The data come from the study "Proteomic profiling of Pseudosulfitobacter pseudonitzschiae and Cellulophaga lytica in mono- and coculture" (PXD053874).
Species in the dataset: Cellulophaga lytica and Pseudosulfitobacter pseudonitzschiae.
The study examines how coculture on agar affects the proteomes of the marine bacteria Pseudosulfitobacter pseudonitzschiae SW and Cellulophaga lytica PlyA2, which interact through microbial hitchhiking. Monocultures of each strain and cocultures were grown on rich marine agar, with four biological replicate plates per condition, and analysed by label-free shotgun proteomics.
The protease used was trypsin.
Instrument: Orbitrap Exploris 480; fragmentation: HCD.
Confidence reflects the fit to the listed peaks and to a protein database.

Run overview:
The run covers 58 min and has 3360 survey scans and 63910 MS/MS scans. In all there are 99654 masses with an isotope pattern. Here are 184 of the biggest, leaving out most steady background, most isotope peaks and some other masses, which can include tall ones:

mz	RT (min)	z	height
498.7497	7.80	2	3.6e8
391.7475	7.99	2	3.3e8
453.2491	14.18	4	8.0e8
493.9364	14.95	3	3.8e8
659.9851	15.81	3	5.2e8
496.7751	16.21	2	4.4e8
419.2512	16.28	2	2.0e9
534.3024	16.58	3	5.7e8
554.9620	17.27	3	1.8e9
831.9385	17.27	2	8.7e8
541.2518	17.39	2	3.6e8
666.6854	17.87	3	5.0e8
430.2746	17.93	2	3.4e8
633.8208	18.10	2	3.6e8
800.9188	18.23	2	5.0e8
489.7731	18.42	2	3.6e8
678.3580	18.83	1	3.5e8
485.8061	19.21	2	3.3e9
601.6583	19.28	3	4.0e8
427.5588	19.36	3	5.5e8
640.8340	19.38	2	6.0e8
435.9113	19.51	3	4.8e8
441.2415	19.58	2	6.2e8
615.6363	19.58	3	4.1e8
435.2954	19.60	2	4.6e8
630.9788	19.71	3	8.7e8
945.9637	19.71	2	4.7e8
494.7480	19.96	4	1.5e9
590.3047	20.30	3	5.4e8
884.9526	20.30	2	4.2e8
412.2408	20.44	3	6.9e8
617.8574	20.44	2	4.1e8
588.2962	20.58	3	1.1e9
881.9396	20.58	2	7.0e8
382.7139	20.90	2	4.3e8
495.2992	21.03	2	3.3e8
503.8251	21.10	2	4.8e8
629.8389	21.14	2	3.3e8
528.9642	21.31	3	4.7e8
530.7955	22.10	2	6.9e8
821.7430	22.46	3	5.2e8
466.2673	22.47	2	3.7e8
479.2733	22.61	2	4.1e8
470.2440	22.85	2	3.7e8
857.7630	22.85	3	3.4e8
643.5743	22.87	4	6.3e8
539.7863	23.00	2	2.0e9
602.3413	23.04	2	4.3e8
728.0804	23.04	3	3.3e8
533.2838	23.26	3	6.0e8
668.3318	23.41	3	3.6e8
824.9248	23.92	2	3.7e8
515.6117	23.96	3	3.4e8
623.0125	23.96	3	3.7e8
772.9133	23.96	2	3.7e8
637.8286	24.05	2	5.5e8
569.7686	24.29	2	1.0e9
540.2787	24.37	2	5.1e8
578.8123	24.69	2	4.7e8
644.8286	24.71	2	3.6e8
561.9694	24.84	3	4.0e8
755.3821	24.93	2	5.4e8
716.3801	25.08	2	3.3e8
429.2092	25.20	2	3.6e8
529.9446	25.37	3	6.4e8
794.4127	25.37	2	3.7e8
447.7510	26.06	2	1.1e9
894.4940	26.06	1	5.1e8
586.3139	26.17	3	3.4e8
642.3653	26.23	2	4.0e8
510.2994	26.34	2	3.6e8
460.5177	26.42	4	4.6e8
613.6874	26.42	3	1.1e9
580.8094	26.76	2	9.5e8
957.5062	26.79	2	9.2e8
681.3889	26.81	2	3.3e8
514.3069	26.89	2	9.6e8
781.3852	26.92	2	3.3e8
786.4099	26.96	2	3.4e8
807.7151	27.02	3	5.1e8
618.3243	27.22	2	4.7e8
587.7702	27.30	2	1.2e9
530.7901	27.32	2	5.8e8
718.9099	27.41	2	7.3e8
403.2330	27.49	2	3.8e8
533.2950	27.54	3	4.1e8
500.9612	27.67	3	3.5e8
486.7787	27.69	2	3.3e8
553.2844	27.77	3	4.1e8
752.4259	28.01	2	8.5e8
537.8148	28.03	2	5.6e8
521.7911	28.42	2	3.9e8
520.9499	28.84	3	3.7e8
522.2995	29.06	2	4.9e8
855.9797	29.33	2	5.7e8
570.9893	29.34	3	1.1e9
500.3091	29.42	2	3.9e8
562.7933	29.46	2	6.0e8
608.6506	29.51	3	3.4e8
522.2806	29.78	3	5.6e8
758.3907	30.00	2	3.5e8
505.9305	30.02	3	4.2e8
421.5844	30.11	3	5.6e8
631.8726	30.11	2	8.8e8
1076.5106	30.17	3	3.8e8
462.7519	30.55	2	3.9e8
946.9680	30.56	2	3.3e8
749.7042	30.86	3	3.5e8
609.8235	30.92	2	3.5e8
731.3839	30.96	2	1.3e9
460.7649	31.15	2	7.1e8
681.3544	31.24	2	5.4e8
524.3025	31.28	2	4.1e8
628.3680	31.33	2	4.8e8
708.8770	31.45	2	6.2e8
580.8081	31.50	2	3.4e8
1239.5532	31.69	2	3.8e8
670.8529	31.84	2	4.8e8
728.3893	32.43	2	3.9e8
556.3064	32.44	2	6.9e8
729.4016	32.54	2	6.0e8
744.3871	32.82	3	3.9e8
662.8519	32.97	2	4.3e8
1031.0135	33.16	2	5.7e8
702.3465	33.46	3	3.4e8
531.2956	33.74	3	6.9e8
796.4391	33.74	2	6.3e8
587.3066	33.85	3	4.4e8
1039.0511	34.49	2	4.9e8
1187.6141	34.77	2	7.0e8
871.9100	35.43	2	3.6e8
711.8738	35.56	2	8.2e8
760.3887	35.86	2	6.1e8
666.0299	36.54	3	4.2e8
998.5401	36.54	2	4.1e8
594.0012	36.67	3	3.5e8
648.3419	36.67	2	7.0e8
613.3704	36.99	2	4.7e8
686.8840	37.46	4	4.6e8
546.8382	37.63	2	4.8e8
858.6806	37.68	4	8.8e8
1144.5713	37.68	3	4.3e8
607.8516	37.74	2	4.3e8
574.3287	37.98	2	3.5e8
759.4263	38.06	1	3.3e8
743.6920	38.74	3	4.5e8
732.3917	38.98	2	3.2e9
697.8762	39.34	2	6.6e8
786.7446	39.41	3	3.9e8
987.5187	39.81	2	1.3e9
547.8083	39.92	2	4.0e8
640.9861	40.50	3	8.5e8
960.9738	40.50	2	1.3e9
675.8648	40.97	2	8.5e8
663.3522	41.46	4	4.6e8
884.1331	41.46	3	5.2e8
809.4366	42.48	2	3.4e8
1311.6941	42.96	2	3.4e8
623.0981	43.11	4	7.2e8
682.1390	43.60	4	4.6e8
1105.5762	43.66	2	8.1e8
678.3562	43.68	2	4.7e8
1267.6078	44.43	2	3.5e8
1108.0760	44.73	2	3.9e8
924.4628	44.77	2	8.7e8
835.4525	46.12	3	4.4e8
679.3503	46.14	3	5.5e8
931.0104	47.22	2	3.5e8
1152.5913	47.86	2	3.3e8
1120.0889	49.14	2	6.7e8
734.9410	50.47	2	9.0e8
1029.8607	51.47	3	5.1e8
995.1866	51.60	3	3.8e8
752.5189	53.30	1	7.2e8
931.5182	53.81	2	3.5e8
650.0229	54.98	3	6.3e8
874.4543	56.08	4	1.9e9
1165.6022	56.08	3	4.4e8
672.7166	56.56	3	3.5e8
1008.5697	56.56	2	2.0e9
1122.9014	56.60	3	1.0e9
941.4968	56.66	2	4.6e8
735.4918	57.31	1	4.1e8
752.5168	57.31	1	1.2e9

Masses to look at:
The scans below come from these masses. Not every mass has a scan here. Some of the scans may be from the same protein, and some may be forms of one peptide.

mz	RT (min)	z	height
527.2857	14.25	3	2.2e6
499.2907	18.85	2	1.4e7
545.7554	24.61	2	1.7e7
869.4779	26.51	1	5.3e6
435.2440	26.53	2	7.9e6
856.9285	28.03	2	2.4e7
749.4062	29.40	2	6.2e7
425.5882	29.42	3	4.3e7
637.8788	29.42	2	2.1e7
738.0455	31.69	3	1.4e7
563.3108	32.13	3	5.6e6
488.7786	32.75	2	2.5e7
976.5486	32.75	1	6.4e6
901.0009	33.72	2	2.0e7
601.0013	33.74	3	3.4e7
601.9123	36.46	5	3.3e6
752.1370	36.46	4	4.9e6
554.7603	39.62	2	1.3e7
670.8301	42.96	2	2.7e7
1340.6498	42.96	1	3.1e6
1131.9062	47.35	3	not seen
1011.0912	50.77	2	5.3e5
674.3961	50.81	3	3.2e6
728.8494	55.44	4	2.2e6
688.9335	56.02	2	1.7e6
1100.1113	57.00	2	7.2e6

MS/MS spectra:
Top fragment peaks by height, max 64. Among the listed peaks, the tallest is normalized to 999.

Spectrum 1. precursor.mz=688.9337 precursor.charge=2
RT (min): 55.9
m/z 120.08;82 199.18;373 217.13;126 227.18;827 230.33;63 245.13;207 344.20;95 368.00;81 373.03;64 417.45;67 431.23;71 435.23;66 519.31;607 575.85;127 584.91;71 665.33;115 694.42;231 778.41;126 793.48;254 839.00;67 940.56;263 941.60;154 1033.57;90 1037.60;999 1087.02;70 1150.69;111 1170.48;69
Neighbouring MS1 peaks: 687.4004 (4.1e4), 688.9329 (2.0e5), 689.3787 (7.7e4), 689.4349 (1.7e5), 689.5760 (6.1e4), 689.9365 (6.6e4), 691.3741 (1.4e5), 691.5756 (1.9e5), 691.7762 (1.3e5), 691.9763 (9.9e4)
What each peak is:
1037.60: y9
227.18: b2
519.31: y9++
199.18: a2
940.56: y8
793.48: y7
694.42: y6
245.13: internal PF
575.85: y10++
217.13: internal PF-CO
665.33: internal PFVSSF
1150.69: y10
344.20: internal PFV
120.08: F immonium
431.23: internal PFVS
Suggested sequence: ILLPFVSSFLIK
Chance of being right: 90%
Could also be: none close
Protein: long-chain-fatty-acyl-CoA reductase (Celly_2989, F0RCS4)

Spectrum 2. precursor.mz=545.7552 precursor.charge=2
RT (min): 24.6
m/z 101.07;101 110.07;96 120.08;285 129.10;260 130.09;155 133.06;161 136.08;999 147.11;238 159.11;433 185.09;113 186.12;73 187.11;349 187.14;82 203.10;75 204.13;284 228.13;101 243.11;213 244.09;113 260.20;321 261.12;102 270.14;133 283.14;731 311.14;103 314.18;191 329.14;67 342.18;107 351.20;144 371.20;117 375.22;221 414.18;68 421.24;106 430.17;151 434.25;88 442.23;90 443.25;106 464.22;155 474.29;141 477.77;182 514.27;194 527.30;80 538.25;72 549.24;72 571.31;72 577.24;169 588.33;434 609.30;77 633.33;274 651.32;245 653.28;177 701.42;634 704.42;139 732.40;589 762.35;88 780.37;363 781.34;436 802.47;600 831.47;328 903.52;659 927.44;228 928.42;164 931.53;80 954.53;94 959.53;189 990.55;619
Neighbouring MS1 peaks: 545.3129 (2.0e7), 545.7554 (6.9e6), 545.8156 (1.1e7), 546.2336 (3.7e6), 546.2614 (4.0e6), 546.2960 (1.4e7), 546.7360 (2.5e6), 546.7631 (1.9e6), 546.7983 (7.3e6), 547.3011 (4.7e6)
What each peak is:
136.08: Y immonium
283.14: a2
780.37: y6
187.11: y2-NH3
120.08: F immonium
204.13: y2
129.10: y1-H2O
651.32: y5
147.11: y1
927.44: y7
514.27: y4
577.24: b4
464.22: y7++
130.09: y1-NH3
430.17: internal EHY
351.20: y3
311.14: b2
110.07: H immonium
762.35: y6-H2O
186.12: y2-H2O
549.24: a4
414.18: internal FEH
Suggested sequence: YFEHYFGK
Chance of being right: 99%
Could also be: none close
Protein: long-chain-fatty-acyl-CoA reductase (Celly_2989, F0RCS4)

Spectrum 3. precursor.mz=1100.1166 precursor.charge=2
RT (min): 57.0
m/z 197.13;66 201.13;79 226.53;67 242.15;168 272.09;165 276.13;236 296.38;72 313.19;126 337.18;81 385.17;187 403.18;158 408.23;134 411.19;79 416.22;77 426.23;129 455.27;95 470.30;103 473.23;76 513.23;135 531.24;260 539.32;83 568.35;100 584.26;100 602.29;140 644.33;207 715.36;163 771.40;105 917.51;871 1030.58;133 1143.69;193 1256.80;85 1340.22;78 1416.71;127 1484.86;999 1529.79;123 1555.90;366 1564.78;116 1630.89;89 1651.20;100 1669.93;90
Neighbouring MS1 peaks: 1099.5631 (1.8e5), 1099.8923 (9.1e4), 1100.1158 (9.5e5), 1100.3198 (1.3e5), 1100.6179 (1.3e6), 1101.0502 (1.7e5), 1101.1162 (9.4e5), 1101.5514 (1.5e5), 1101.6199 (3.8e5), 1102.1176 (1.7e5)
What each peak is:
1484.86: y13
917.51: y8
1555.90: y14
531.24: b5
644.33: b6
1143.69: y10
385.17: b4-H2O
242.15: internal IQ
272.09: b3-H2O
715.36: b7
403.18: b4
513.23: b5-H2O
1030.58: y9
313.19: internal QIA
568.35: internal PMLLI
455.27: internal PMLL
416.22: internal SSIQ
Suggested sequence: DSSIQIAPMLLIPFVENAIK
Chance of being right: 90%
Could also be: none close
Protein: Signal transduction histidine kinase, LytS (Celly_2850, F0RBL7)

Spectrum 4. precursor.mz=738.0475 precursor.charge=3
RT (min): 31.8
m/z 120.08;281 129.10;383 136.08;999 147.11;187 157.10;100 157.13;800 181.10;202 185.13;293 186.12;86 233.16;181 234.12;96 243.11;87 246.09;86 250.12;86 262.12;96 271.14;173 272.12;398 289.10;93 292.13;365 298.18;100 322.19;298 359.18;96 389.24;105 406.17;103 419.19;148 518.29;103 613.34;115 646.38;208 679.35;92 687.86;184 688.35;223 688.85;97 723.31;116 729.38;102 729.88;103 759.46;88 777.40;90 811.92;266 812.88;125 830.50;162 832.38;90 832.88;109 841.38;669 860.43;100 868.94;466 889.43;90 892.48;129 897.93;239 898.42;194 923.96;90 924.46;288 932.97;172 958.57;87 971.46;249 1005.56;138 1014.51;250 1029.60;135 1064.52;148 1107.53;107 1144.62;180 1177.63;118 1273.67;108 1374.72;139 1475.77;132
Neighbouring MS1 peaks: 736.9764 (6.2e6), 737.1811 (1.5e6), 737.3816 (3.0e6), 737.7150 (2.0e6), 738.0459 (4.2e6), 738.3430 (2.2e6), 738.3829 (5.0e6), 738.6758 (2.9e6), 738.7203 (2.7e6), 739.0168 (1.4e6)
What each peak is:
136.08: Y immonium
157.13: a2
868.94: y15++
129.10: y1-H2O
292.13: internal YQ
185.13: b2
924.46: y16-NH3++
120.08: F immonium
811.92: y14++
1014.51: y17++
646.38: y5
147.11: y1
687.86: y12++
1144.62: y10
271.14: internal AQA
932.97: y16++
830.50: y7
1374.72: y12
1029.60: y9
1475.77: y13
1273.67: y11
389.24: y3
518.29: y4
406.17: internal YQN
729.88: y13-NH3++
729.38: y13-H2O++
860.43: y15-NH3++
262.12: internal NF
234.12: internal NF-CO
679.35: y12-NH3++
923.96: y16-H2O++
759.46: y6
243.11: internal QN
958.57: y8
Suggested sequence: AIYQNFTTEDAQAIKEIEK
Chance of being right: 99%
Could also be: none close
Protein: Adenylosuccinate lyase (Celly_0145, F0RG20)

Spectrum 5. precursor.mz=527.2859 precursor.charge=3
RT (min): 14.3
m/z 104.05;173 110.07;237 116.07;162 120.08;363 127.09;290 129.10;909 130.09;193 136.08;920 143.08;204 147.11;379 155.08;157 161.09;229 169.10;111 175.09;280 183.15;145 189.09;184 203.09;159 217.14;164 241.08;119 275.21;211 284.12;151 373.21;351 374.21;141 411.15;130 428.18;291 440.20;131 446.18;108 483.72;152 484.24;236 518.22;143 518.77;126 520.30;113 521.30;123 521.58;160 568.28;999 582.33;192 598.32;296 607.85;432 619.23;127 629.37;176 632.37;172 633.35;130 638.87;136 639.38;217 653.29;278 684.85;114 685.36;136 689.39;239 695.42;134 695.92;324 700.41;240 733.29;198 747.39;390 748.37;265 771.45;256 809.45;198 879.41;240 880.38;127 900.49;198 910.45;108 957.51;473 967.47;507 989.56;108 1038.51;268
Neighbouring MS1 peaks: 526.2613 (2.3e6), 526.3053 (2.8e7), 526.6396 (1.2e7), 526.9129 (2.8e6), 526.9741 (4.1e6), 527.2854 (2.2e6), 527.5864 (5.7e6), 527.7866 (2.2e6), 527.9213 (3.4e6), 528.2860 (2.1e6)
What each peak is:
136.08: Y immonium
129.10: y1-H2O
607.85: y10++
147.11: y1
175.09: a2
689.39: y11++
110.07: H immonium
130.09: y1-NH3
582.33: internal PKQDI
104.05: M immonium
203.09: b2
520.30: y4
989.56: y8
Suggested sequence: AMYPKQDIIHHVK
Chance of being right: 90%
Could also be: none close
Protein: long-chain-fatty-acyl-CoA reductase (Celly_2989, F0RCS4)
Likely also present: QESTPAGYDDIEKK, 3+, precursor 527.58. Ions: y2 275.21, y6 747.39, y7 910.45, y8 967.47, y9 1038.51

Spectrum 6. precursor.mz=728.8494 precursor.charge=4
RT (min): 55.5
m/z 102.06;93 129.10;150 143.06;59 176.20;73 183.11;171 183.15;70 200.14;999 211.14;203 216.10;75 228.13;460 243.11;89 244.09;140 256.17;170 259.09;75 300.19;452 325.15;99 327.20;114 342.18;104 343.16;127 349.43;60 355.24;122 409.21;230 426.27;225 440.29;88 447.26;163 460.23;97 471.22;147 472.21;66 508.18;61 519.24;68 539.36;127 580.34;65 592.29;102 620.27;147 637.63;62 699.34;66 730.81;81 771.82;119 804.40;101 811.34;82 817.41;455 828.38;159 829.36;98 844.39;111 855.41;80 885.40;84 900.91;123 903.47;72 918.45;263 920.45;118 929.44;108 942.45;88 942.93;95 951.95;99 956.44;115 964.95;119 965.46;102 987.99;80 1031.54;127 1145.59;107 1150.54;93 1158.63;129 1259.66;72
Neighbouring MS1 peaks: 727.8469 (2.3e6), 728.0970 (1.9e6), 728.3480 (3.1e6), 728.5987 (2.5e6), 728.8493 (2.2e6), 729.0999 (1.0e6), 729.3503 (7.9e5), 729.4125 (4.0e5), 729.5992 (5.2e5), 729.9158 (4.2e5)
What each peak is: none
Suggested sequence: none found

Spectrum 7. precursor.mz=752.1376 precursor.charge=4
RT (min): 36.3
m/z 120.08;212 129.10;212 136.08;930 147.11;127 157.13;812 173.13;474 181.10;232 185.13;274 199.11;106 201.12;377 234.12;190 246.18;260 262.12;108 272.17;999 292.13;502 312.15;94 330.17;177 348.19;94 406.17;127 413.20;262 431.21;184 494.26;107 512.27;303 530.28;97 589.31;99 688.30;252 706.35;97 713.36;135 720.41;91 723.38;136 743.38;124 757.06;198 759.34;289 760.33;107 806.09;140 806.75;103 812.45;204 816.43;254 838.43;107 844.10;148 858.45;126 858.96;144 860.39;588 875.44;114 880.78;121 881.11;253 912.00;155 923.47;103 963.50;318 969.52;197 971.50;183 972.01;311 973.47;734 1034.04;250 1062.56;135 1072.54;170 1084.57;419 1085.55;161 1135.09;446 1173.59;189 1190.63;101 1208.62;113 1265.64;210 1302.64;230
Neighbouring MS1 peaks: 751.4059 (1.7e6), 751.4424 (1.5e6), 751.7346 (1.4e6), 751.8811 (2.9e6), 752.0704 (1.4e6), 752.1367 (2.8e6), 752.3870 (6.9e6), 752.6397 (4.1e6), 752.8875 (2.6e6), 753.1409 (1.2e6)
Relative to scan 4, the neutral mass is about 793.40 Da heavier. Shared peaks include scan 4's b2 and y1. Shifted by that mass, divided by the ion's charge: scan 4's y12++ to 1084.57 (y19++ here), y14++ to 1208.62 (y21++ here), y15++ to 1265.64 (y22++ here).
What each peak is:
136.08: Y immonium
157.13: a2
1135.09: y20++
1084.57: y19++
185.13: b2
246.18: y2
1034.04: y18++
120.08: F immonium
129.10: y1-H2O
1265.64: y22++
812.45: y14++
757.06: y20+++
969.52: y17++
912.00: y16++
844.10: y22+++
806.09: y21+++
723.38: y19+++
713.36: y6
147.11: y1
406.17: internal YQN
1208.62: y21++
348.19: b3
720.41: y12++
Suggested sequence: AIYQNFTTEDAQAIKEIEKVTNHDVK
Chance of being right: 99%
Could also be: none close
Protein: Adenylosuccinate lyase (Celly_0145, F0RG20)
Likely also present: TVETVLTAWDDPR, 2+, precursor 751.88. Ions: b2 201.12, y2 272.17, b3 330.17, b4 431.21, b5 530.28, y6 759.34, y7 860.39, y8 973.47, y9 1072.54, y10 1173.59, y11 1302.64

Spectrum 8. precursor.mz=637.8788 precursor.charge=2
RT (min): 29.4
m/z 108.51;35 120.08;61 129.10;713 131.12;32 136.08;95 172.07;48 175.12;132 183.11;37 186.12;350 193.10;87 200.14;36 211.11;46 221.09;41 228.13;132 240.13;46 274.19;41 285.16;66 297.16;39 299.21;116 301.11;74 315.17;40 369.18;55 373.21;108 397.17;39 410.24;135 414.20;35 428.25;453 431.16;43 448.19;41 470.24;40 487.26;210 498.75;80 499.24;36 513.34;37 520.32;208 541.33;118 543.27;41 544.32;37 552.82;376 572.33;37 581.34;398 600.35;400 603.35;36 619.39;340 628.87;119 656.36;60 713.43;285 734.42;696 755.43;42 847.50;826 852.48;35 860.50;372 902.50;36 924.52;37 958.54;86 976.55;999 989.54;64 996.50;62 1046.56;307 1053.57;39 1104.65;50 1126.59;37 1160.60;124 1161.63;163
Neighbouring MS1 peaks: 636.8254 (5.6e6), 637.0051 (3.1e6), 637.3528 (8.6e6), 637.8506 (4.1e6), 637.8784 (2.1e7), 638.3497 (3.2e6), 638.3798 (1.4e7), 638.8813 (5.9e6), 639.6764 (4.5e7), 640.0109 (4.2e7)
What each peak is:
976.55: y8
847.50: y7
734.42: y6
428.25: b4
581.34: y10++
552.82: y9++
186.12: internal GK
619.39: y5
520.32: y4
410.24: b4-H2O
175.12: y1
628.87: precursor-H2O++
541.33: b5
299.21: b3
958.54: y8-H2O
120.08: F immonium
656.36: b6
1104.65: y9
755.43: b7
274.19: y2
315.17: internal GKE
297.16: internal GKE-H2O
513.34: a5
572.33: y10-H2O++
544.32: y9-NH3++
902.50: b8
Suggested sequence: LGKEIDVFVVR
Chance of being right: 99%
Could also be: none close
Protein: Adenylosuccinate lyase (Celly_0145, F0RG20)
Likely also present: INGEFIINPTR, 2+, precursor 637.35. Ions: b2 228.13, b3 285.16, b4 414.20, y4 487.26, y5 600.35, y6 713.43, y7 860.50, y8 989.54, y9 1046.56, y10 1160.60

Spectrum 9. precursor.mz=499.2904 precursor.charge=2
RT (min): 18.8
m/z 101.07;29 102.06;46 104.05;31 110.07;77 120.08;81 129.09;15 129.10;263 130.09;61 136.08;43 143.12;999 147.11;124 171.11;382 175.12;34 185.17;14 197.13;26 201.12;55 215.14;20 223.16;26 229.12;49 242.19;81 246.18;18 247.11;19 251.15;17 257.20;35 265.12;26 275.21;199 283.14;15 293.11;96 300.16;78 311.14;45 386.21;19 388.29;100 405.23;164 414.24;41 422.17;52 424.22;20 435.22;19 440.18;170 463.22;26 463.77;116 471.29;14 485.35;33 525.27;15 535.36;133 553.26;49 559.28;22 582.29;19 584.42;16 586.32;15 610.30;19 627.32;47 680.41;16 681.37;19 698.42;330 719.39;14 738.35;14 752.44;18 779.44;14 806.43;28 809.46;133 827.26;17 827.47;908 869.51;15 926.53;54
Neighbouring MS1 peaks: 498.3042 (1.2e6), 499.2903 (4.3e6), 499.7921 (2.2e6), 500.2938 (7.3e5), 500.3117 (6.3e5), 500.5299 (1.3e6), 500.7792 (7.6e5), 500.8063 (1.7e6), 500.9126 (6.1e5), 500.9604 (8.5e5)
What each peak is:
143.12: a2
827.47: y6
171.11: b2
698.42: y5
129.10: y1-H2O
275.21: y2
440.18: internal EYF
405.23: y6-H2O++
809.46: y6-H2O
535.36: y4
147.11: y1
463.77: y7++
388.29: y3
293.11: internal EY
242.19: internal IK
120.08: F immonium
300.16: b3
130.09: y1-NH3
201.12: internal VE-CO
926.53: y7
422.17: internal EYF-H2O
229.12: internal VE
553.26: internal EYFI
102.06: E immonium
311.14: internal YF
136.08: Y immonium
414.24: y6++
257.20: y2-H2O
265.12: internal EY-CO
463.22: b4
424.22: internal YFI
435.22: a4
283.14: internal YF-CO
Suggested sequence: AVEYFIKK
Chance of being right: 99%
Could also be: none close
Protein: Adenylosuccinate lyase (Celly_0145, F0RG20)

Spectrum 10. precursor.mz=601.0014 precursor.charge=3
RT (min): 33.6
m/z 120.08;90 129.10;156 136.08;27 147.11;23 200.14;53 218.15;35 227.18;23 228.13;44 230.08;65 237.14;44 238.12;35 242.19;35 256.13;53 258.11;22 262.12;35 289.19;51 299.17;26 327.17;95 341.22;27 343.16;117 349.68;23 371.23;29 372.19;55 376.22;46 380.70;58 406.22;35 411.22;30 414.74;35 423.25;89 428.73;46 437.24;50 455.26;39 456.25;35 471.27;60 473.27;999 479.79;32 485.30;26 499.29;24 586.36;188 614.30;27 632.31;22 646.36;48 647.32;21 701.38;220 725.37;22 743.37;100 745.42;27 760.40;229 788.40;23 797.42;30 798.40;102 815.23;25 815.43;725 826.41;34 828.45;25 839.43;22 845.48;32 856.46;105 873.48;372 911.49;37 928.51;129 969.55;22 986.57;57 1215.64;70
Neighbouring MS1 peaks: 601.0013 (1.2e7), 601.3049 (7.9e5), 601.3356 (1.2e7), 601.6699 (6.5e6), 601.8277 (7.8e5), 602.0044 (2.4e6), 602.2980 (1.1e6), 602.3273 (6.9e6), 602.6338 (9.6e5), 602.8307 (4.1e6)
What each peak is:
473.27: y5
815.43: y8
873.48: b7
760.40: b6
701.38: y7
586.36: y6
129.10: y1-H2O
928.51: y9
343.16: internal LND
856.46: b7-NH3
798.40: y8-NH3
743.37: b6-NH3
327.17: internal PSAA
120.08: F immonium
1215.64: b10
230.08: internal ND
380.70: b6++
986.57: b8
372.19: b6-NH3++
256.13: internal PSA
200.14: y2-H2O
289.19: y3
437.24: b7++
646.36: b5
428.73: b7-NH3++
376.22: y4
228.13: y5-H2O++
237.14: y5++
455.26: y5-H2O
911.49: y9-NH3
456.25: y5-NH3
238.12: internal PSA-H2O
262.12: internal FN
242.19: b2
218.15: y2
797.42: y8-H2O
371.23: b3
341.22: internal NLL
499.29: b4
227.18: internal LL
147.11: y1
258.11: internal EQ
969.55: b8-NH3
Suggested sequence: LKEQFNLLNDIPSAAK
Chance of being right: 99%
Could also be: none close
Protein: Adenylosuccinate lyase (Celly_0145, F0RG20)

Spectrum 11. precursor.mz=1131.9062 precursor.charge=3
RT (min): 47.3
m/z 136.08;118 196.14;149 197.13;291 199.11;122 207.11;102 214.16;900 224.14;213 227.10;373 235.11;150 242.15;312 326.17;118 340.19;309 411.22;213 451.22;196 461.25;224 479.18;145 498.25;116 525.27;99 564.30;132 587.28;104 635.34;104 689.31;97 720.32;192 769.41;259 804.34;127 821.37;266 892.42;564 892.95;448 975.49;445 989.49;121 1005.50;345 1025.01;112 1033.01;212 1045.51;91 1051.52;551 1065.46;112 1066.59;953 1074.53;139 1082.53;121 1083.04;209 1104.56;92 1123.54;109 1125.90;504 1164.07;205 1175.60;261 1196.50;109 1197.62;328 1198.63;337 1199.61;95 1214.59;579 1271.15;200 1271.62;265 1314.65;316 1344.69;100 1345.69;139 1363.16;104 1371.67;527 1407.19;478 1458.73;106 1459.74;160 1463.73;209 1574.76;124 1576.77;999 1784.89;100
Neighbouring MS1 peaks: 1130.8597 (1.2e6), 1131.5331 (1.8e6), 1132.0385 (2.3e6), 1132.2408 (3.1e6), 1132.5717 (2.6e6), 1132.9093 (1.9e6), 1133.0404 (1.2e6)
What each peak is:
1576.77: y30++
214.16: a2
1214.59: y23++
892.42: y9
1051.52: y30+++
1371.67: y26++
1125.90: precursor-H2O+++
1407.19: y27++
975.49: y19++
227.10: internal PE
1005.50: y10
1314.65: y25++
242.15: b2
340.19: internal LPE
821.37: y8
1175.60: y12
461.25: y4
411.22: internal PELA
224.14: b2-H2O
1033.01: y20++
1463.73: y28++
1083.04: y21++ M+1
1164.07: y22++
1271.15: y24++
451.22: b4-NH3
720.32: y7
564.30: b5-NH3
804.34: y8-NH3
1574.76: b30++
199.11: internal PE-CO
1082.53: y21++
136.08: Y immonium
1458.73: b28-NH3++
635.34: b6-NH3
1363.16: y26-NH3++
525.27: internal PELAN
1104.56: y11
Suggested sequence: QLPELANSITYVDGRLEGFDAVIATGSDNTAR
Chance of being right: 99%
Could also be: none close
Protein: long-chain-fatty-acyl-CoA reductase (Celly_2989, F0RCS4)

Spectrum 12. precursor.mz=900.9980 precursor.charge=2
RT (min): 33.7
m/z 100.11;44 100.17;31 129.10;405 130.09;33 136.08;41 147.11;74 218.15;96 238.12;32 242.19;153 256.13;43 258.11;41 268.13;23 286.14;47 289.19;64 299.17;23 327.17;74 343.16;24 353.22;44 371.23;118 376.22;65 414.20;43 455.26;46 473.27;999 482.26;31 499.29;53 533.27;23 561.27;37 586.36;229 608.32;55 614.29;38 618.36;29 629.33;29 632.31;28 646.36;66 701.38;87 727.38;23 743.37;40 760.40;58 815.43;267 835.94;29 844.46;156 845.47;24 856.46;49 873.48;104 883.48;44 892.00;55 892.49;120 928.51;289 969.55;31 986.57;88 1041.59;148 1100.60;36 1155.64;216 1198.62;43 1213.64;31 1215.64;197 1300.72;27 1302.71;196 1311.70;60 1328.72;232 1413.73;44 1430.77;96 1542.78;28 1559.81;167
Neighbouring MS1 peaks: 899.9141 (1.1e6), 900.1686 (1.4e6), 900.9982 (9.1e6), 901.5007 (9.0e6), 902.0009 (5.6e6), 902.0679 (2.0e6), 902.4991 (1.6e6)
The same neutral mass as scan 10, at another charge and at about the same time. Shared peaks include scan 10's y2, y3, y4, y5, y6, y7, y8 and y9.
What each peak is:
473.27: y5
129.10: y1-H2O
928.51: y9
815.43: y8
1328.72: b11
586.36: y6
1155.64: y11
1215.64: b10
1302.71: y12
1559.81: y14
844.46: y15++
242.19: b2
1041.59: y10
892.49: precursor-NH3++
371.23: b3
873.48: b7
218.15: y2
1430.77: y13
986.57: b8
701.38: y7
327.17: internal PSAA
147.11: y1
646.36: b5
376.22: y4
289.19: y3
1311.70: b11-NH3
760.40: b6
608.32: b10++
892.00: precursor-H2O++
499.29: b4
856.46: b7-NH3
455.26: y5-H2O
353.22: b3-H2O
1413.73: y13-NH3
256.13: internal PSA
258.11: internal EQ
743.37: b6-NH3
1100.60: b9
130.09: y1-NH3
238.12: internal PSA-H2O
969.55: b8-NH3
482.26: b4-NH3
629.33: b5-NH3
835.94: y15-NH3++
618.36: a5
1542.78: y14-NH3
1300.72: a11
343.16: internal LND
533.27: internal KEQF
Suggested sequence: LKEQFNLLNDIPSAAK
Chance of being right: 99%
Could also be: none close
Protein: Adenylosuccinate lyase (Celly_0145, F0RG20)

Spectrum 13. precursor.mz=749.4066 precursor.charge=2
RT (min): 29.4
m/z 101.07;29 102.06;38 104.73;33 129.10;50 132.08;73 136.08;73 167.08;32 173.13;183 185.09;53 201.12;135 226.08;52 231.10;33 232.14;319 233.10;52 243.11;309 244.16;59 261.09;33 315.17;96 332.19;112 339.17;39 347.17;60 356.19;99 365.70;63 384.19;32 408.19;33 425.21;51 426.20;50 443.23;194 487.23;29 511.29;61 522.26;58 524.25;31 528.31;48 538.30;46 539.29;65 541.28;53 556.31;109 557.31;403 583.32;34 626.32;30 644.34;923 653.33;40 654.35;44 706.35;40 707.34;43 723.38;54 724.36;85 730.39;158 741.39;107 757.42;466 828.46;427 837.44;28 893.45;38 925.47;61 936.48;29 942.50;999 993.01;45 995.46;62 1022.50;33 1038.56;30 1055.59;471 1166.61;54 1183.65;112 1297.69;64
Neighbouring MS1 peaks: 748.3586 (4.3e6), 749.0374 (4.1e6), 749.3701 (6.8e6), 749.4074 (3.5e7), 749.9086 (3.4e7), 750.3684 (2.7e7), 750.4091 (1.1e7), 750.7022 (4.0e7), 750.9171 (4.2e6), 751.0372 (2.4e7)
What each peak is:
942.50: y9
644.34: y6
1055.59: y10
757.42: y7
828.46: y8
557.31: y5
232.14: y2
243.11: internal NQ
443.23: b4
173.13: a2
201.12: b2
1183.65: y11
556.31: b5
741.39: b7
356.19: internal LNQ
315.17: b3
724.36: b7-NH3
539.29: b5-NH3
1297.69: y12
925.47: y9-NH3
347.17: y3
723.38: b7-H2O
1166.61: y11-NH3
185.09: internal SP
426.20: b4-NH3
528.31: a5
538.30: b5-H2O
653.33: b6-NH3
583.32: y11-H2O++
167.08: internal SP-H2O
626.32: y6-H2O
1038.56: b10
101.07: Q immonium
837.44: b8-NH3
Suggested sequence: SLNQLNAISPIDGR
Chance of being right: 99%
Could also be: none close
Protein: Adenylosuccinate lyase (Celly_0145, F0RG20)

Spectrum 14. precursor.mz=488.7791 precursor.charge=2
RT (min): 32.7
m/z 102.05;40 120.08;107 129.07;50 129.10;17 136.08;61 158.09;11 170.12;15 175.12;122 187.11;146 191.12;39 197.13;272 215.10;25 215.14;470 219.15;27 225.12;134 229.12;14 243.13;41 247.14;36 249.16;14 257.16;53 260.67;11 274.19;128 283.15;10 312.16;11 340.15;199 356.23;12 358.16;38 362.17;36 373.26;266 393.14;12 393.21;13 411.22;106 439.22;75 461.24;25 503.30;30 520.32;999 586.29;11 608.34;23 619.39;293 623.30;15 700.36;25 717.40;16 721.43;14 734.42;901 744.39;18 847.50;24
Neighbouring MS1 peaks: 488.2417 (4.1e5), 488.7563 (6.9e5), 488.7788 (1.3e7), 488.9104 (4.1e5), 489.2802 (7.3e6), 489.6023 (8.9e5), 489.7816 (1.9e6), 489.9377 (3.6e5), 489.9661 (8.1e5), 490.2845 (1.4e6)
Compared with scan 8, the neutral mass is about 298.20 Da lighter. Recurring here: that scan's y1, y2, y4, y5, y6 and y7. Moved by the same mass: scan 8's b5 to 243.13 (b2 here), b6 to 358.16 (b3 here).
What each peak is:
520.32: y4
734.42: y6
215.14: a2
619.39: y5
373.26: y3
340.15: b3-H2O
187.11: internal DV-CO
225.12: b2-H2O
274.19: y2
175.12: y1
120.08: F immonium
439.22: b4-H2O
257.16: y2-NH3
243.13: b2
102.05: a1
358.16: b3
362.17: internal DVF
247.14: internal VF
503.30: y4-NH3
219.15: internal VF-CO
215.10: internal DV
461.24: internal DVFV
847.50: y7
229.12: internal ID
356.23: y3-NH3
586.29: b5-H2O
260.67: y4++
158.09: y1-NH3
Suggested sequence: EIDVFVVR
Chance of being right: 99%
Could also be: none close
Protein: Adenylosuccinate lyase (Celly_0145, F0RG20)

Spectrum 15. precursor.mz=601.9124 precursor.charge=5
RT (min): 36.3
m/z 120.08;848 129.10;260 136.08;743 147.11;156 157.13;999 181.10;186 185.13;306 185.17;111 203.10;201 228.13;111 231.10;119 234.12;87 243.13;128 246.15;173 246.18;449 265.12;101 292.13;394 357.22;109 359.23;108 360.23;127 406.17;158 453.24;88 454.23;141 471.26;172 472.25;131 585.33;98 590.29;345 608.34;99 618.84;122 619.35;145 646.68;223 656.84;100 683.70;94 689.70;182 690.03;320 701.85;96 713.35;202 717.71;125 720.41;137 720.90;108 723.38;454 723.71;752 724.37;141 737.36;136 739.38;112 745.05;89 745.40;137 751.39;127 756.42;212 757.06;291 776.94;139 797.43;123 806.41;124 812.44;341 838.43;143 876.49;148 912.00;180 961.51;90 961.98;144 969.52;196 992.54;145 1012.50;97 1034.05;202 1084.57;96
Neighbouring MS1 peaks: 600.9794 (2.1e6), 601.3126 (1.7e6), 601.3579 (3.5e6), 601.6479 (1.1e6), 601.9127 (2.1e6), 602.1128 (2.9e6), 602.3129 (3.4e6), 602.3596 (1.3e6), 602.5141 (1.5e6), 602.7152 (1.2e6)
The same neutral mass as scan 7, in a different charge state and at about the same time. Recurring here: scan 7's y6, y12++, y16++, y17++, y18++, y19++, y19+++ and y20+++.
What each peak is:
157.13: a2
120.08: F immonium
723.71: y19+++ M+1
136.08: Y immonium
723.38: y19+++
246.18: y2
292.13: internal YQ
590.29: b5
812.44: y7
690.03: y18+++ M+1
185.13: b2
757.06: y20+++
129.10: y1-H2O
646.68: y17+++
713.35: y6
1034.05: y18++
203.10: internal TT
969.52: y17++
689.70: y18+++
912.00: y16++
406.17: internal YQN
147.11: y1
876.49: y15++
776.94: y13++
720.41: y12++
737.36: b6
243.13: internal EI
231.10: internal TE
608.34: y16+++
1084.57: y19++
Suggested sequence: AIYQNFTTEDAQAIKEIEKVTNHDVK
Chance of being right: 99%
Could also be: none close
Protein: Adenylosuccinate lyase (Celly_0145, F0RG20)

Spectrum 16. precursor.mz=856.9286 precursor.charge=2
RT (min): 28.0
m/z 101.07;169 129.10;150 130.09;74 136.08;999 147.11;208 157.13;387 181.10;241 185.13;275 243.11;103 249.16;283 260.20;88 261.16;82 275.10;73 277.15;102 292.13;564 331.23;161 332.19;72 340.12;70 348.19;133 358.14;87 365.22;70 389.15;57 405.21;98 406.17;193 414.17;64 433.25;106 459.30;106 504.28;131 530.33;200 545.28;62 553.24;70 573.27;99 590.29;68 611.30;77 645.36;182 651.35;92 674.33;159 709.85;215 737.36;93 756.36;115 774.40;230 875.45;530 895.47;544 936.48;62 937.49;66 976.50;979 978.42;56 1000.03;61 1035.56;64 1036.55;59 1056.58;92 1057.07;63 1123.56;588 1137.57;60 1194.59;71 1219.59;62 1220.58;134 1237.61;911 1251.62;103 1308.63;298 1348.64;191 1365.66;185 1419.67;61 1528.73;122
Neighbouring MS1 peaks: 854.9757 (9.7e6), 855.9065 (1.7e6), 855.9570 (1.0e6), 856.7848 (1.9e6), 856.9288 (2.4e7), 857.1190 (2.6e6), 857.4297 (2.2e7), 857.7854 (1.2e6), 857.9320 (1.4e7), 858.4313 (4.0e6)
Relative to scan 4, this peptide measures about 499.28 Da lighter. The peaks in common include that scan's b2 and y1. Moved by the same mass: scan 4's y7 to 331.23 (y3 here), y8 to 459.30 (y4 here), y9 to 530.33 (y5 here), y10 to 645.36 (y6 here), y11 to 774.40 (y7 here).
What each peak is:
136.08: Y immonium
976.50: y9
1237.61: y11
1123.56: y10
292.13: internal YQ
875.45: y8
157.13: a2
249.16: internal IY-CO
185.13: b2
774.40: y7
147.11: y1
530.33: y5
406.17: internal YQN
1348.64: y12-NH3
1365.66: y12
645.36: y6
101.07: Q immonium
331.23: y3
674.33: y12-H2O++
129.10: y1-H2O
1220.58: y11-NH3
348.19: b3
1528.73: y13
756.36: y13-NH3++
459.30: y4
243.11: internal QN
277.15: internal IY
573.27: b5-NH3
405.21: internal IYQ
737.36: b6
260.20: y2
130.09: y1-NH3
553.24: internal YQNF
590.29: b5
1219.59: y11-H2O
Suggested sequence: AIYQNFTTEDAQAIK
Chance of being right: 99%
Could also be: none close
Protein: Adenylosuccinate lyase (Celly_0145, F0RG20)

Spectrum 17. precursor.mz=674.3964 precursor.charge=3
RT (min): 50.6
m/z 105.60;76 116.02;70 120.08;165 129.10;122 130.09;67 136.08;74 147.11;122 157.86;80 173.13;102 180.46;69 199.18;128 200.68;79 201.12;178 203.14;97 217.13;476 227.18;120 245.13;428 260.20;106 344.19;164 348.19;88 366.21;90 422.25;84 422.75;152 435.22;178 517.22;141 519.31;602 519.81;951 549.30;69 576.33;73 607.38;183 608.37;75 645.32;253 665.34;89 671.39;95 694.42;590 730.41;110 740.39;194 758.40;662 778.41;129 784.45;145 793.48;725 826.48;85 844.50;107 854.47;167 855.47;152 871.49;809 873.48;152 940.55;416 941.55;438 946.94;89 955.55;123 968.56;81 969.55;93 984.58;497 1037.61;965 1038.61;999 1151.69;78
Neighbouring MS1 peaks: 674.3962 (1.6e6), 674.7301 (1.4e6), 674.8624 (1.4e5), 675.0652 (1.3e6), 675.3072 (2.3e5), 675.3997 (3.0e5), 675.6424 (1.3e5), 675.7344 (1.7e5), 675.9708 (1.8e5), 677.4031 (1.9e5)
Against scan 1, the neutral mass is about 644.31 Da heavier. Recurring here: that scan's y6, y7, y8, y9 and y9++. Shifted by that mass: scan 1's b2 to 871.49 (b8 here).
What each peak is:
1038.61: y9 M+1
1037.61: y9
871.49: b8
793.48: y7
758.40: b7
519.31: y9++
694.42: y6
984.58: b9
217.13: internal PF-CO
941.55: y8 M+1
245.13: internal PF
940.55: y8
645.32: b6
740.39: b7-H2O
607.38: y5
201.12: b2
435.22: internal SSFL
854.47: b8-NH3
120.08: F immonium
344.19: internal PFV
517.22: b5
199.18: internal IL-CO
147.11: y1
129.10: y1-H2O
227.18: internal IL
730.41: a7
260.20: y2
173.13: a2
348.19: internal SFL
130.09: y1-NH3
Suggested sequence: LSSNDKILLPFVSSFLIK
Chance of being right: 99%
Could also be: none close
Protein: long-chain-fatty-acyl-CoA reductase (Celly_2989, F0RCS4)

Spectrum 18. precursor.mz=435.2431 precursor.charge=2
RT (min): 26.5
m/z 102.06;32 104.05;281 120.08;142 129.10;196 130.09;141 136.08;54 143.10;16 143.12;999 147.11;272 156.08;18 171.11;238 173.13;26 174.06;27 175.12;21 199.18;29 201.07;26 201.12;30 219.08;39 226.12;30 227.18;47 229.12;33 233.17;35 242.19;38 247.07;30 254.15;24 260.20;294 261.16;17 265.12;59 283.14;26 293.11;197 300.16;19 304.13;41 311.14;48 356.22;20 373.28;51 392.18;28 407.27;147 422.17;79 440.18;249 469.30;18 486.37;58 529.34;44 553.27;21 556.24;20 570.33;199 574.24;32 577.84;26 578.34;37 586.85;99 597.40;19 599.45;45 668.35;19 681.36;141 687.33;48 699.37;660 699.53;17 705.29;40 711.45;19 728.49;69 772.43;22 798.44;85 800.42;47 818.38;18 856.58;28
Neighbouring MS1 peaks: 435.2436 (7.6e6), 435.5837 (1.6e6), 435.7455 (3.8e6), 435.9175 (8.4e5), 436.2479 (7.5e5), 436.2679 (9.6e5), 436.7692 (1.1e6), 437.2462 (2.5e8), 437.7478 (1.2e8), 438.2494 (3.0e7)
Relative to scan 9, the neutral mass is about 128.09 Da lighter. Recurring here: scan 9's b2, b3 and y1. Shifted by that mass: scan 9's y3 to 260.20 (y2 here), y4 to 407.27 (y3 here), y5 to 570.33 (y4 here), y6 to 699.37 (y5 here), y7 to 798.44 (y6 here).
What each peak is:
143.12: a2
699.37: y5
260.20: y2
147.11: y1
440.18: internal EYF
171.11: b2
570.33: y4
293.11: internal EY
129.10: y1-H2O
407.27: y3
120.08: F immonium
130.09: y1-NH3
681.36: y5-H2O
798.44: y6
422.17: internal EYF-H2O
265.12: internal EY-CO
136.08: Y immonium
311.14: internal YF
242.19: y2-H2O
233.17: internal FI-CO
229.12: internal VE
102.06: E immonium
201.12: internal VE-CO
392.18: internal VEY
283.14: internal YF-CO
553.27: internal EYFI
300.16: b3
261.16: internal FI
Suggested sequence: AVEYFIK
Chance of being right: 99%
Could also be: none close
Protein: Adenylosuccinate lyase (Celly_0145, F0RG20)
Likely also present: MDSNKEILLLK, 3+, precursor 435.25. Ions: b2 247.07, y3 373.28, y4 486.37, y5 599.45, b6 705.29, y6 728.49, b7 818.38, y7 856.58

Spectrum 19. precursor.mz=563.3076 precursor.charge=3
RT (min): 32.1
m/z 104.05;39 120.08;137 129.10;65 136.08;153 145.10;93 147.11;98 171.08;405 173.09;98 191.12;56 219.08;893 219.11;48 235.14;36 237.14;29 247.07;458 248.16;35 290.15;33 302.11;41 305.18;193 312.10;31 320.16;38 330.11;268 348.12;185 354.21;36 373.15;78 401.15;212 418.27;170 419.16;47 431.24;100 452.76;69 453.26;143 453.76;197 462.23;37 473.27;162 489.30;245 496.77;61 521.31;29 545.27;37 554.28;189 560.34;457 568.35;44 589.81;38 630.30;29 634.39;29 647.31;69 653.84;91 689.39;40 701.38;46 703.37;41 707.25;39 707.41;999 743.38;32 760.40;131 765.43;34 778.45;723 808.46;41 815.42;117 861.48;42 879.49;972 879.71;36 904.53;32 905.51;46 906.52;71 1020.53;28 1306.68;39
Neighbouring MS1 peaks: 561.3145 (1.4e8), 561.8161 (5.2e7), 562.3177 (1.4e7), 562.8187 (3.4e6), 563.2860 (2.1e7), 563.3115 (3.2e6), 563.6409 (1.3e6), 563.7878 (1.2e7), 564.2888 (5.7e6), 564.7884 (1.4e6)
Relative to scan 12, the neutral mass is about 113.08 Da lighter. Recurring here: that scan's y1, y5, y7 and y8. Moved by the same mass: scan 12's b6 to 647.31 (b5 here), b7 to 760.40 (b6 here).
What each peak is:
473.27: y5
120.08: F immonium
760.40: b6
815.42: y8
147.11: y1
145.10: y3++
647.31: b5
129.10: y1-H2O
701.38: y7
568.35: y6-H2O
237.14: y5++
Suggested sequence: KEQFNLLNDIPSAAK
Chance of being right: 85%
Could also be: none close
Protein: Adenylosuccinate lyase (Celly_0145, F0RG20)

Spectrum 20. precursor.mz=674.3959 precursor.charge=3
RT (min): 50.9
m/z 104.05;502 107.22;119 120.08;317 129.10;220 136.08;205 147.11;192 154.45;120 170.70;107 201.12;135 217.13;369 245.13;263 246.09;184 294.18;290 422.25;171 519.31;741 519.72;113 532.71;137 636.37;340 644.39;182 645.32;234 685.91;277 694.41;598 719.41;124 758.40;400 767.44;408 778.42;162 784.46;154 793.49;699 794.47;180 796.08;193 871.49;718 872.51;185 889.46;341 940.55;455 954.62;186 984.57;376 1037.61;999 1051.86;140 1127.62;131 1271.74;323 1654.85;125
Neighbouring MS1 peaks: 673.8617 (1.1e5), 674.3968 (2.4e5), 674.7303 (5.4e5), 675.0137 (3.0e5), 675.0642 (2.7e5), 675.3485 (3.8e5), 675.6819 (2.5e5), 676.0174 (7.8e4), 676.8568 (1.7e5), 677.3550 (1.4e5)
Same precursor as scan 17 and at about the same time. Shared peaks include scan 17's b8, b9, y1, y6, y7, y8, y9 and y9++.
What each peak is:
1037.61: y9
519.31: y9++
871.49: b8
793.49: y7
694.41: y6
940.55: y8
758.40: b7
984.57: b9
217.13: internal PF-CO
120.08: F immonium
245.13: internal PF
645.32: b6
129.10: y1-H2O
147.11: y1
201.12: b2
Suggested sequence: LSSNDKILLPFVSSFLIK
Chance of being right: 99%
Could also be: none close
Protein: long-chain-fatty-acyl-CoA reductase (Celly_2989, F0RCS4)

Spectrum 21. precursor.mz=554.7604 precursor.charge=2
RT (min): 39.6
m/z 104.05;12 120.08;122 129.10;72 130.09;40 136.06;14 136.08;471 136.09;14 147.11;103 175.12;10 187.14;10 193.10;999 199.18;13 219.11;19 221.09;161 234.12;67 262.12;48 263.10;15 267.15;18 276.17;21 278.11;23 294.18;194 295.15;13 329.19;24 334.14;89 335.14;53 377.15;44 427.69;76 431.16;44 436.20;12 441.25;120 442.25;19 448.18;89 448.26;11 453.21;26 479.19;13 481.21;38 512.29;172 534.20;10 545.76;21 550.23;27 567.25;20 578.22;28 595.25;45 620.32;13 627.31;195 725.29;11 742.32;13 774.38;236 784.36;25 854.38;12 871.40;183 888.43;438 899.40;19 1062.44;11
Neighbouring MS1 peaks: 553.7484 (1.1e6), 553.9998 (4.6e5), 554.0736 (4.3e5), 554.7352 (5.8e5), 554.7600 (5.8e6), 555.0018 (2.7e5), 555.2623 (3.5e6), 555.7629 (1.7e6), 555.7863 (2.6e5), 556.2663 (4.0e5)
What each peak is:
193.10: a2
136.08: Y immonium
888.43: y7
774.38: y6
627.31: y5
294.18: y2
871.40: y7-NH3
512.29: y4
221.09: b2
120.08: F immonium
441.25: y3
147.11: y1
448.18: internal NFDA
334.14: internal FDA
129.10: y1-H2O
234.12: internal NF-CO
335.14: b3
262.12: internal NF
377.15: internal NFD
130.09: y1-NH3
481.21: internal FDAF
278.11: internal YN
545.76: precursor-H2O++
219.11: internal AF
267.15: internal FF-CO
263.10: internal FD
295.15: internal FF
Suggested sequence: GYNFDAFFK
Chance of being right: 99%
Could also be: none close
Protein: long-chain-fatty-acyl-CoA reductase (Celly_2989, F0RCS4)

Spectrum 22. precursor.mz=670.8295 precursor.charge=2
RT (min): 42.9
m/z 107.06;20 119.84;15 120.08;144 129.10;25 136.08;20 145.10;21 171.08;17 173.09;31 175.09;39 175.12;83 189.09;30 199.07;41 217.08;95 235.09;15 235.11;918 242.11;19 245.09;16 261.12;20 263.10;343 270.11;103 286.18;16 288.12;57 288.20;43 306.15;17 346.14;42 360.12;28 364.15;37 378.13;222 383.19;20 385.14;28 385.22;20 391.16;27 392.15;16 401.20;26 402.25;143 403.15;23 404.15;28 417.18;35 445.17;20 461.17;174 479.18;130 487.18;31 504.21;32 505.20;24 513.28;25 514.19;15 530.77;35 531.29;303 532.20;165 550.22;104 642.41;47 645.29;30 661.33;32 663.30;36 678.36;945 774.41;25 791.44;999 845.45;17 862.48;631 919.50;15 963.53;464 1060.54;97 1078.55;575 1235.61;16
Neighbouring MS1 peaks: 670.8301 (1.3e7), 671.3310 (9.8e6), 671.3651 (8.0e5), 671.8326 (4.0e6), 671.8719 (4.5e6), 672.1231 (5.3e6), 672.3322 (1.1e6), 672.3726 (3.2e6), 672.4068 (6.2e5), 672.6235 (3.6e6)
What each peak is:
791.44: y6
678.36: y5
235.11: a2
862.48: y7
1078.55: y9
963.53: y8
263.10: b2
531.29: y4
378.13: b3
461.17: b4-H2O
532.20: b5-H2O
120.08: F immonium
402.25: y3
479.18: b4
550.22: b5
270.11: internal DTA-H2O
1060.54: y9-H2O
175.12: y1
288.12: internal DTA
288.20: y2
346.14: internal FDT-H2O
364.15: internal FDT
663.30: b6
530.77: y9-H2O++
661.33: y5-NH3
173.09: internal TA
645.29: b6-H2O
360.12: b3-H2O
391.16: internal FEN
401.20: internal DTAL
774.41: y6-NH3
513.28: y4-H2O
145.10: internal TA-CO
385.22: y3-NH3
845.45: y7-NH3
286.18: internal TAL
245.09: b2-H2O
Suggested sequence: DFDTALFENLR
Chance of being right: 99%
Could also be: none close
Protein: Adenylosuccinate lyase (Celly_0145, F0RG20)

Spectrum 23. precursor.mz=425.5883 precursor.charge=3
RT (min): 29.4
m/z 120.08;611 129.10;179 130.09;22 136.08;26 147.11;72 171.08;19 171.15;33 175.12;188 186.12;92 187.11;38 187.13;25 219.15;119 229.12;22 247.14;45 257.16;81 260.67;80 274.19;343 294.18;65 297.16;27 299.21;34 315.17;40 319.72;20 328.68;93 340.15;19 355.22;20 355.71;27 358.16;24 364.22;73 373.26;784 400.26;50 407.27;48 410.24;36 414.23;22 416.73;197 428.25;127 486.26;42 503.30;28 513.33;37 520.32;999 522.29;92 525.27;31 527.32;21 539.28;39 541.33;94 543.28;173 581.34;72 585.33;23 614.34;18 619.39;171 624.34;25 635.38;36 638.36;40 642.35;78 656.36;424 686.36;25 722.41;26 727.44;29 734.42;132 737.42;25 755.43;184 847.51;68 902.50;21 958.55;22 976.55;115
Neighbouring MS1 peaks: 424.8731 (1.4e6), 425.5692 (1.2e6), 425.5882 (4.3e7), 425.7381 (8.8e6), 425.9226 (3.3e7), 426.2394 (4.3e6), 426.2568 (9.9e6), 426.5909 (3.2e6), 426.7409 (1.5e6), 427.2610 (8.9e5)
Same neutral mass as scan 8, at another charge and at about the same time. Shared peaks include scan 8's y1, y2, y4, y5, y6, y7, y8 and y10++.
What each peak is:
520.32: y4
373.26: y3
120.08: F immonium
656.36: b6
274.19: y2
175.12: y1
755.43: b7
619.39: y5
734.42: y6
428.25: b4
219.15: internal VF-CO
976.55: y8
541.33: b5
328.68: b6++
186.12: internal GK
257.16: y2-NH3
260.67: y4++
581.34: y10++
847.51: y7
400.26: a4
247.14: internal VF
486.26: internal KEID
638.36: b6-H2O
315.17: internal GKE
410.24: b4-H2O
299.21: b3
727.44: a7
503.30: y4-NH3
297.16: internal GKE-H2O
737.42: b7-H2O
187.13: y3++
358.16: internal EID
229.12: internal ID
958.55: y8-H2O
902.50: b8
340.15: internal EID-H2O
Suggested sequence: LGKEIDVFVVR
Chance of being right: 99%
Could also be: none close
Protein: Adenylosuccinate lyase (Celly_0145, F0RG20)

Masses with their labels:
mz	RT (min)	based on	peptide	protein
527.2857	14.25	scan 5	AMYPKQDIIHHVK	long-chain-fatty-acyl-CoA reductase (F0RCS4)
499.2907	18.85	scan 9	AVEYFIKK	Adenylosuccinate lyase (F0RG20)
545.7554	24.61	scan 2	YFEHYFGK	long-chain-fatty-acyl-CoA reductase (F0RCS4)
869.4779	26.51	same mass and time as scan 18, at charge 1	AVEYFIK	Adenylosuccinate lyase (F0RG20)
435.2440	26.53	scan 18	AVEYFIK	Adenylosuccinate lyase (F0RG20)
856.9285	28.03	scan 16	AIYQNFTTEDAQAIK	Adenylosuccinate lyase (F0RG20)
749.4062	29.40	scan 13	SLNQLNAISPIDGR	Adenylosuccinate lyase (F0RG20)
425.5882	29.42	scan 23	LGKEIDVFVVR	Adenylosuccinate lyase (F0RG20)
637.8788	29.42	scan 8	LGKEIDVFVVR	Adenylosuccinate lyase (F0RG20)
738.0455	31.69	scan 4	AIYQNFTTEDAQAIKEIEK	Adenylosuccinate lyase (F0RG20)
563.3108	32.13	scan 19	KEQFNLLNDIPSAAK	Adenylosuccinate lyase (F0RG20)
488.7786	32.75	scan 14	EIDVFVVR	Adenylosuccinate lyase (F0RG20)
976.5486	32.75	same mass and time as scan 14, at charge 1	EIDVFVVR	Adenylosuccinate lyase (F0RG20)
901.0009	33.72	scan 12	LKEQFNLLNDIPSAAK	Adenylosuccinate lyase (F0RG20)
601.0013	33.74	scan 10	LKEQFNLLNDIPSAAK	Adenylosuccinate lyase (F0RG20)
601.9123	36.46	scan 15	AIYQNFTTEDAQAIKEIEKVTNHDVK	Adenylosuccinate lyase (F0RG20)
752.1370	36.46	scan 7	AIYQNFTTEDAQAIKEIEKVTNHDVK	Adenylosuccinate lyase (F0RG20)
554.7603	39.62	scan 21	GYNFDAFFK	long-chain-fatty-acyl-CoA reductase (F0RCS4)
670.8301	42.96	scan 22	DFDTALFENLR	Adenylosuccinate lyase (F0RG20)
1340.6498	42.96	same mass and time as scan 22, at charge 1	DFDTALFENLR	Adenylosuccinate lyase (F0RG20)
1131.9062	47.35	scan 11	QLPELANSITYVDGRLEGFDAVIATGSDNTAR	long-chain-fatty-acyl-CoA reductase (F0RCS4)
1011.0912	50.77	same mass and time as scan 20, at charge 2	LSSNDKILLPFVSSFLIK	long-chain-fatty-acyl-CoA reductase (F0RCS4)
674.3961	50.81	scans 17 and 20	LSSNDKILLPFVSSFLIK	long-chain-fatty-acyl-CoA reductase (F0RCS4)
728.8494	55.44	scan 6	unassigned	-
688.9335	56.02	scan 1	ILLPFVSSFLIK	long-chain-fatty-acyl-CoA reductase (F0RCS4)
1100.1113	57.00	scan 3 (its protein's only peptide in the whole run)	DSSIQIAPMLLIPFVENAIK	Signal transduction histidine kinase, LytS (F0RBL7) (rests on one peptide)

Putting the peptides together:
- Scans 1, 2, 5, 11, 17, 20 and 21: 6 peptides of long-chain-fatty-acyl-CoA reductase (Celly_2989, F0RCS4). These scans cover residues 123-180 and 230-251 of its 353 residues.
- Scans 4, 7, 8, 9, 10, 12, 13, 14, 15, 16, 18, 19, 22 and 23: 11 peptides of Adenylosuccinate lyase (Celly_0145, F0RG20). These scans cover residues 2-15, 57-101 and 178-204 of its 447 residues.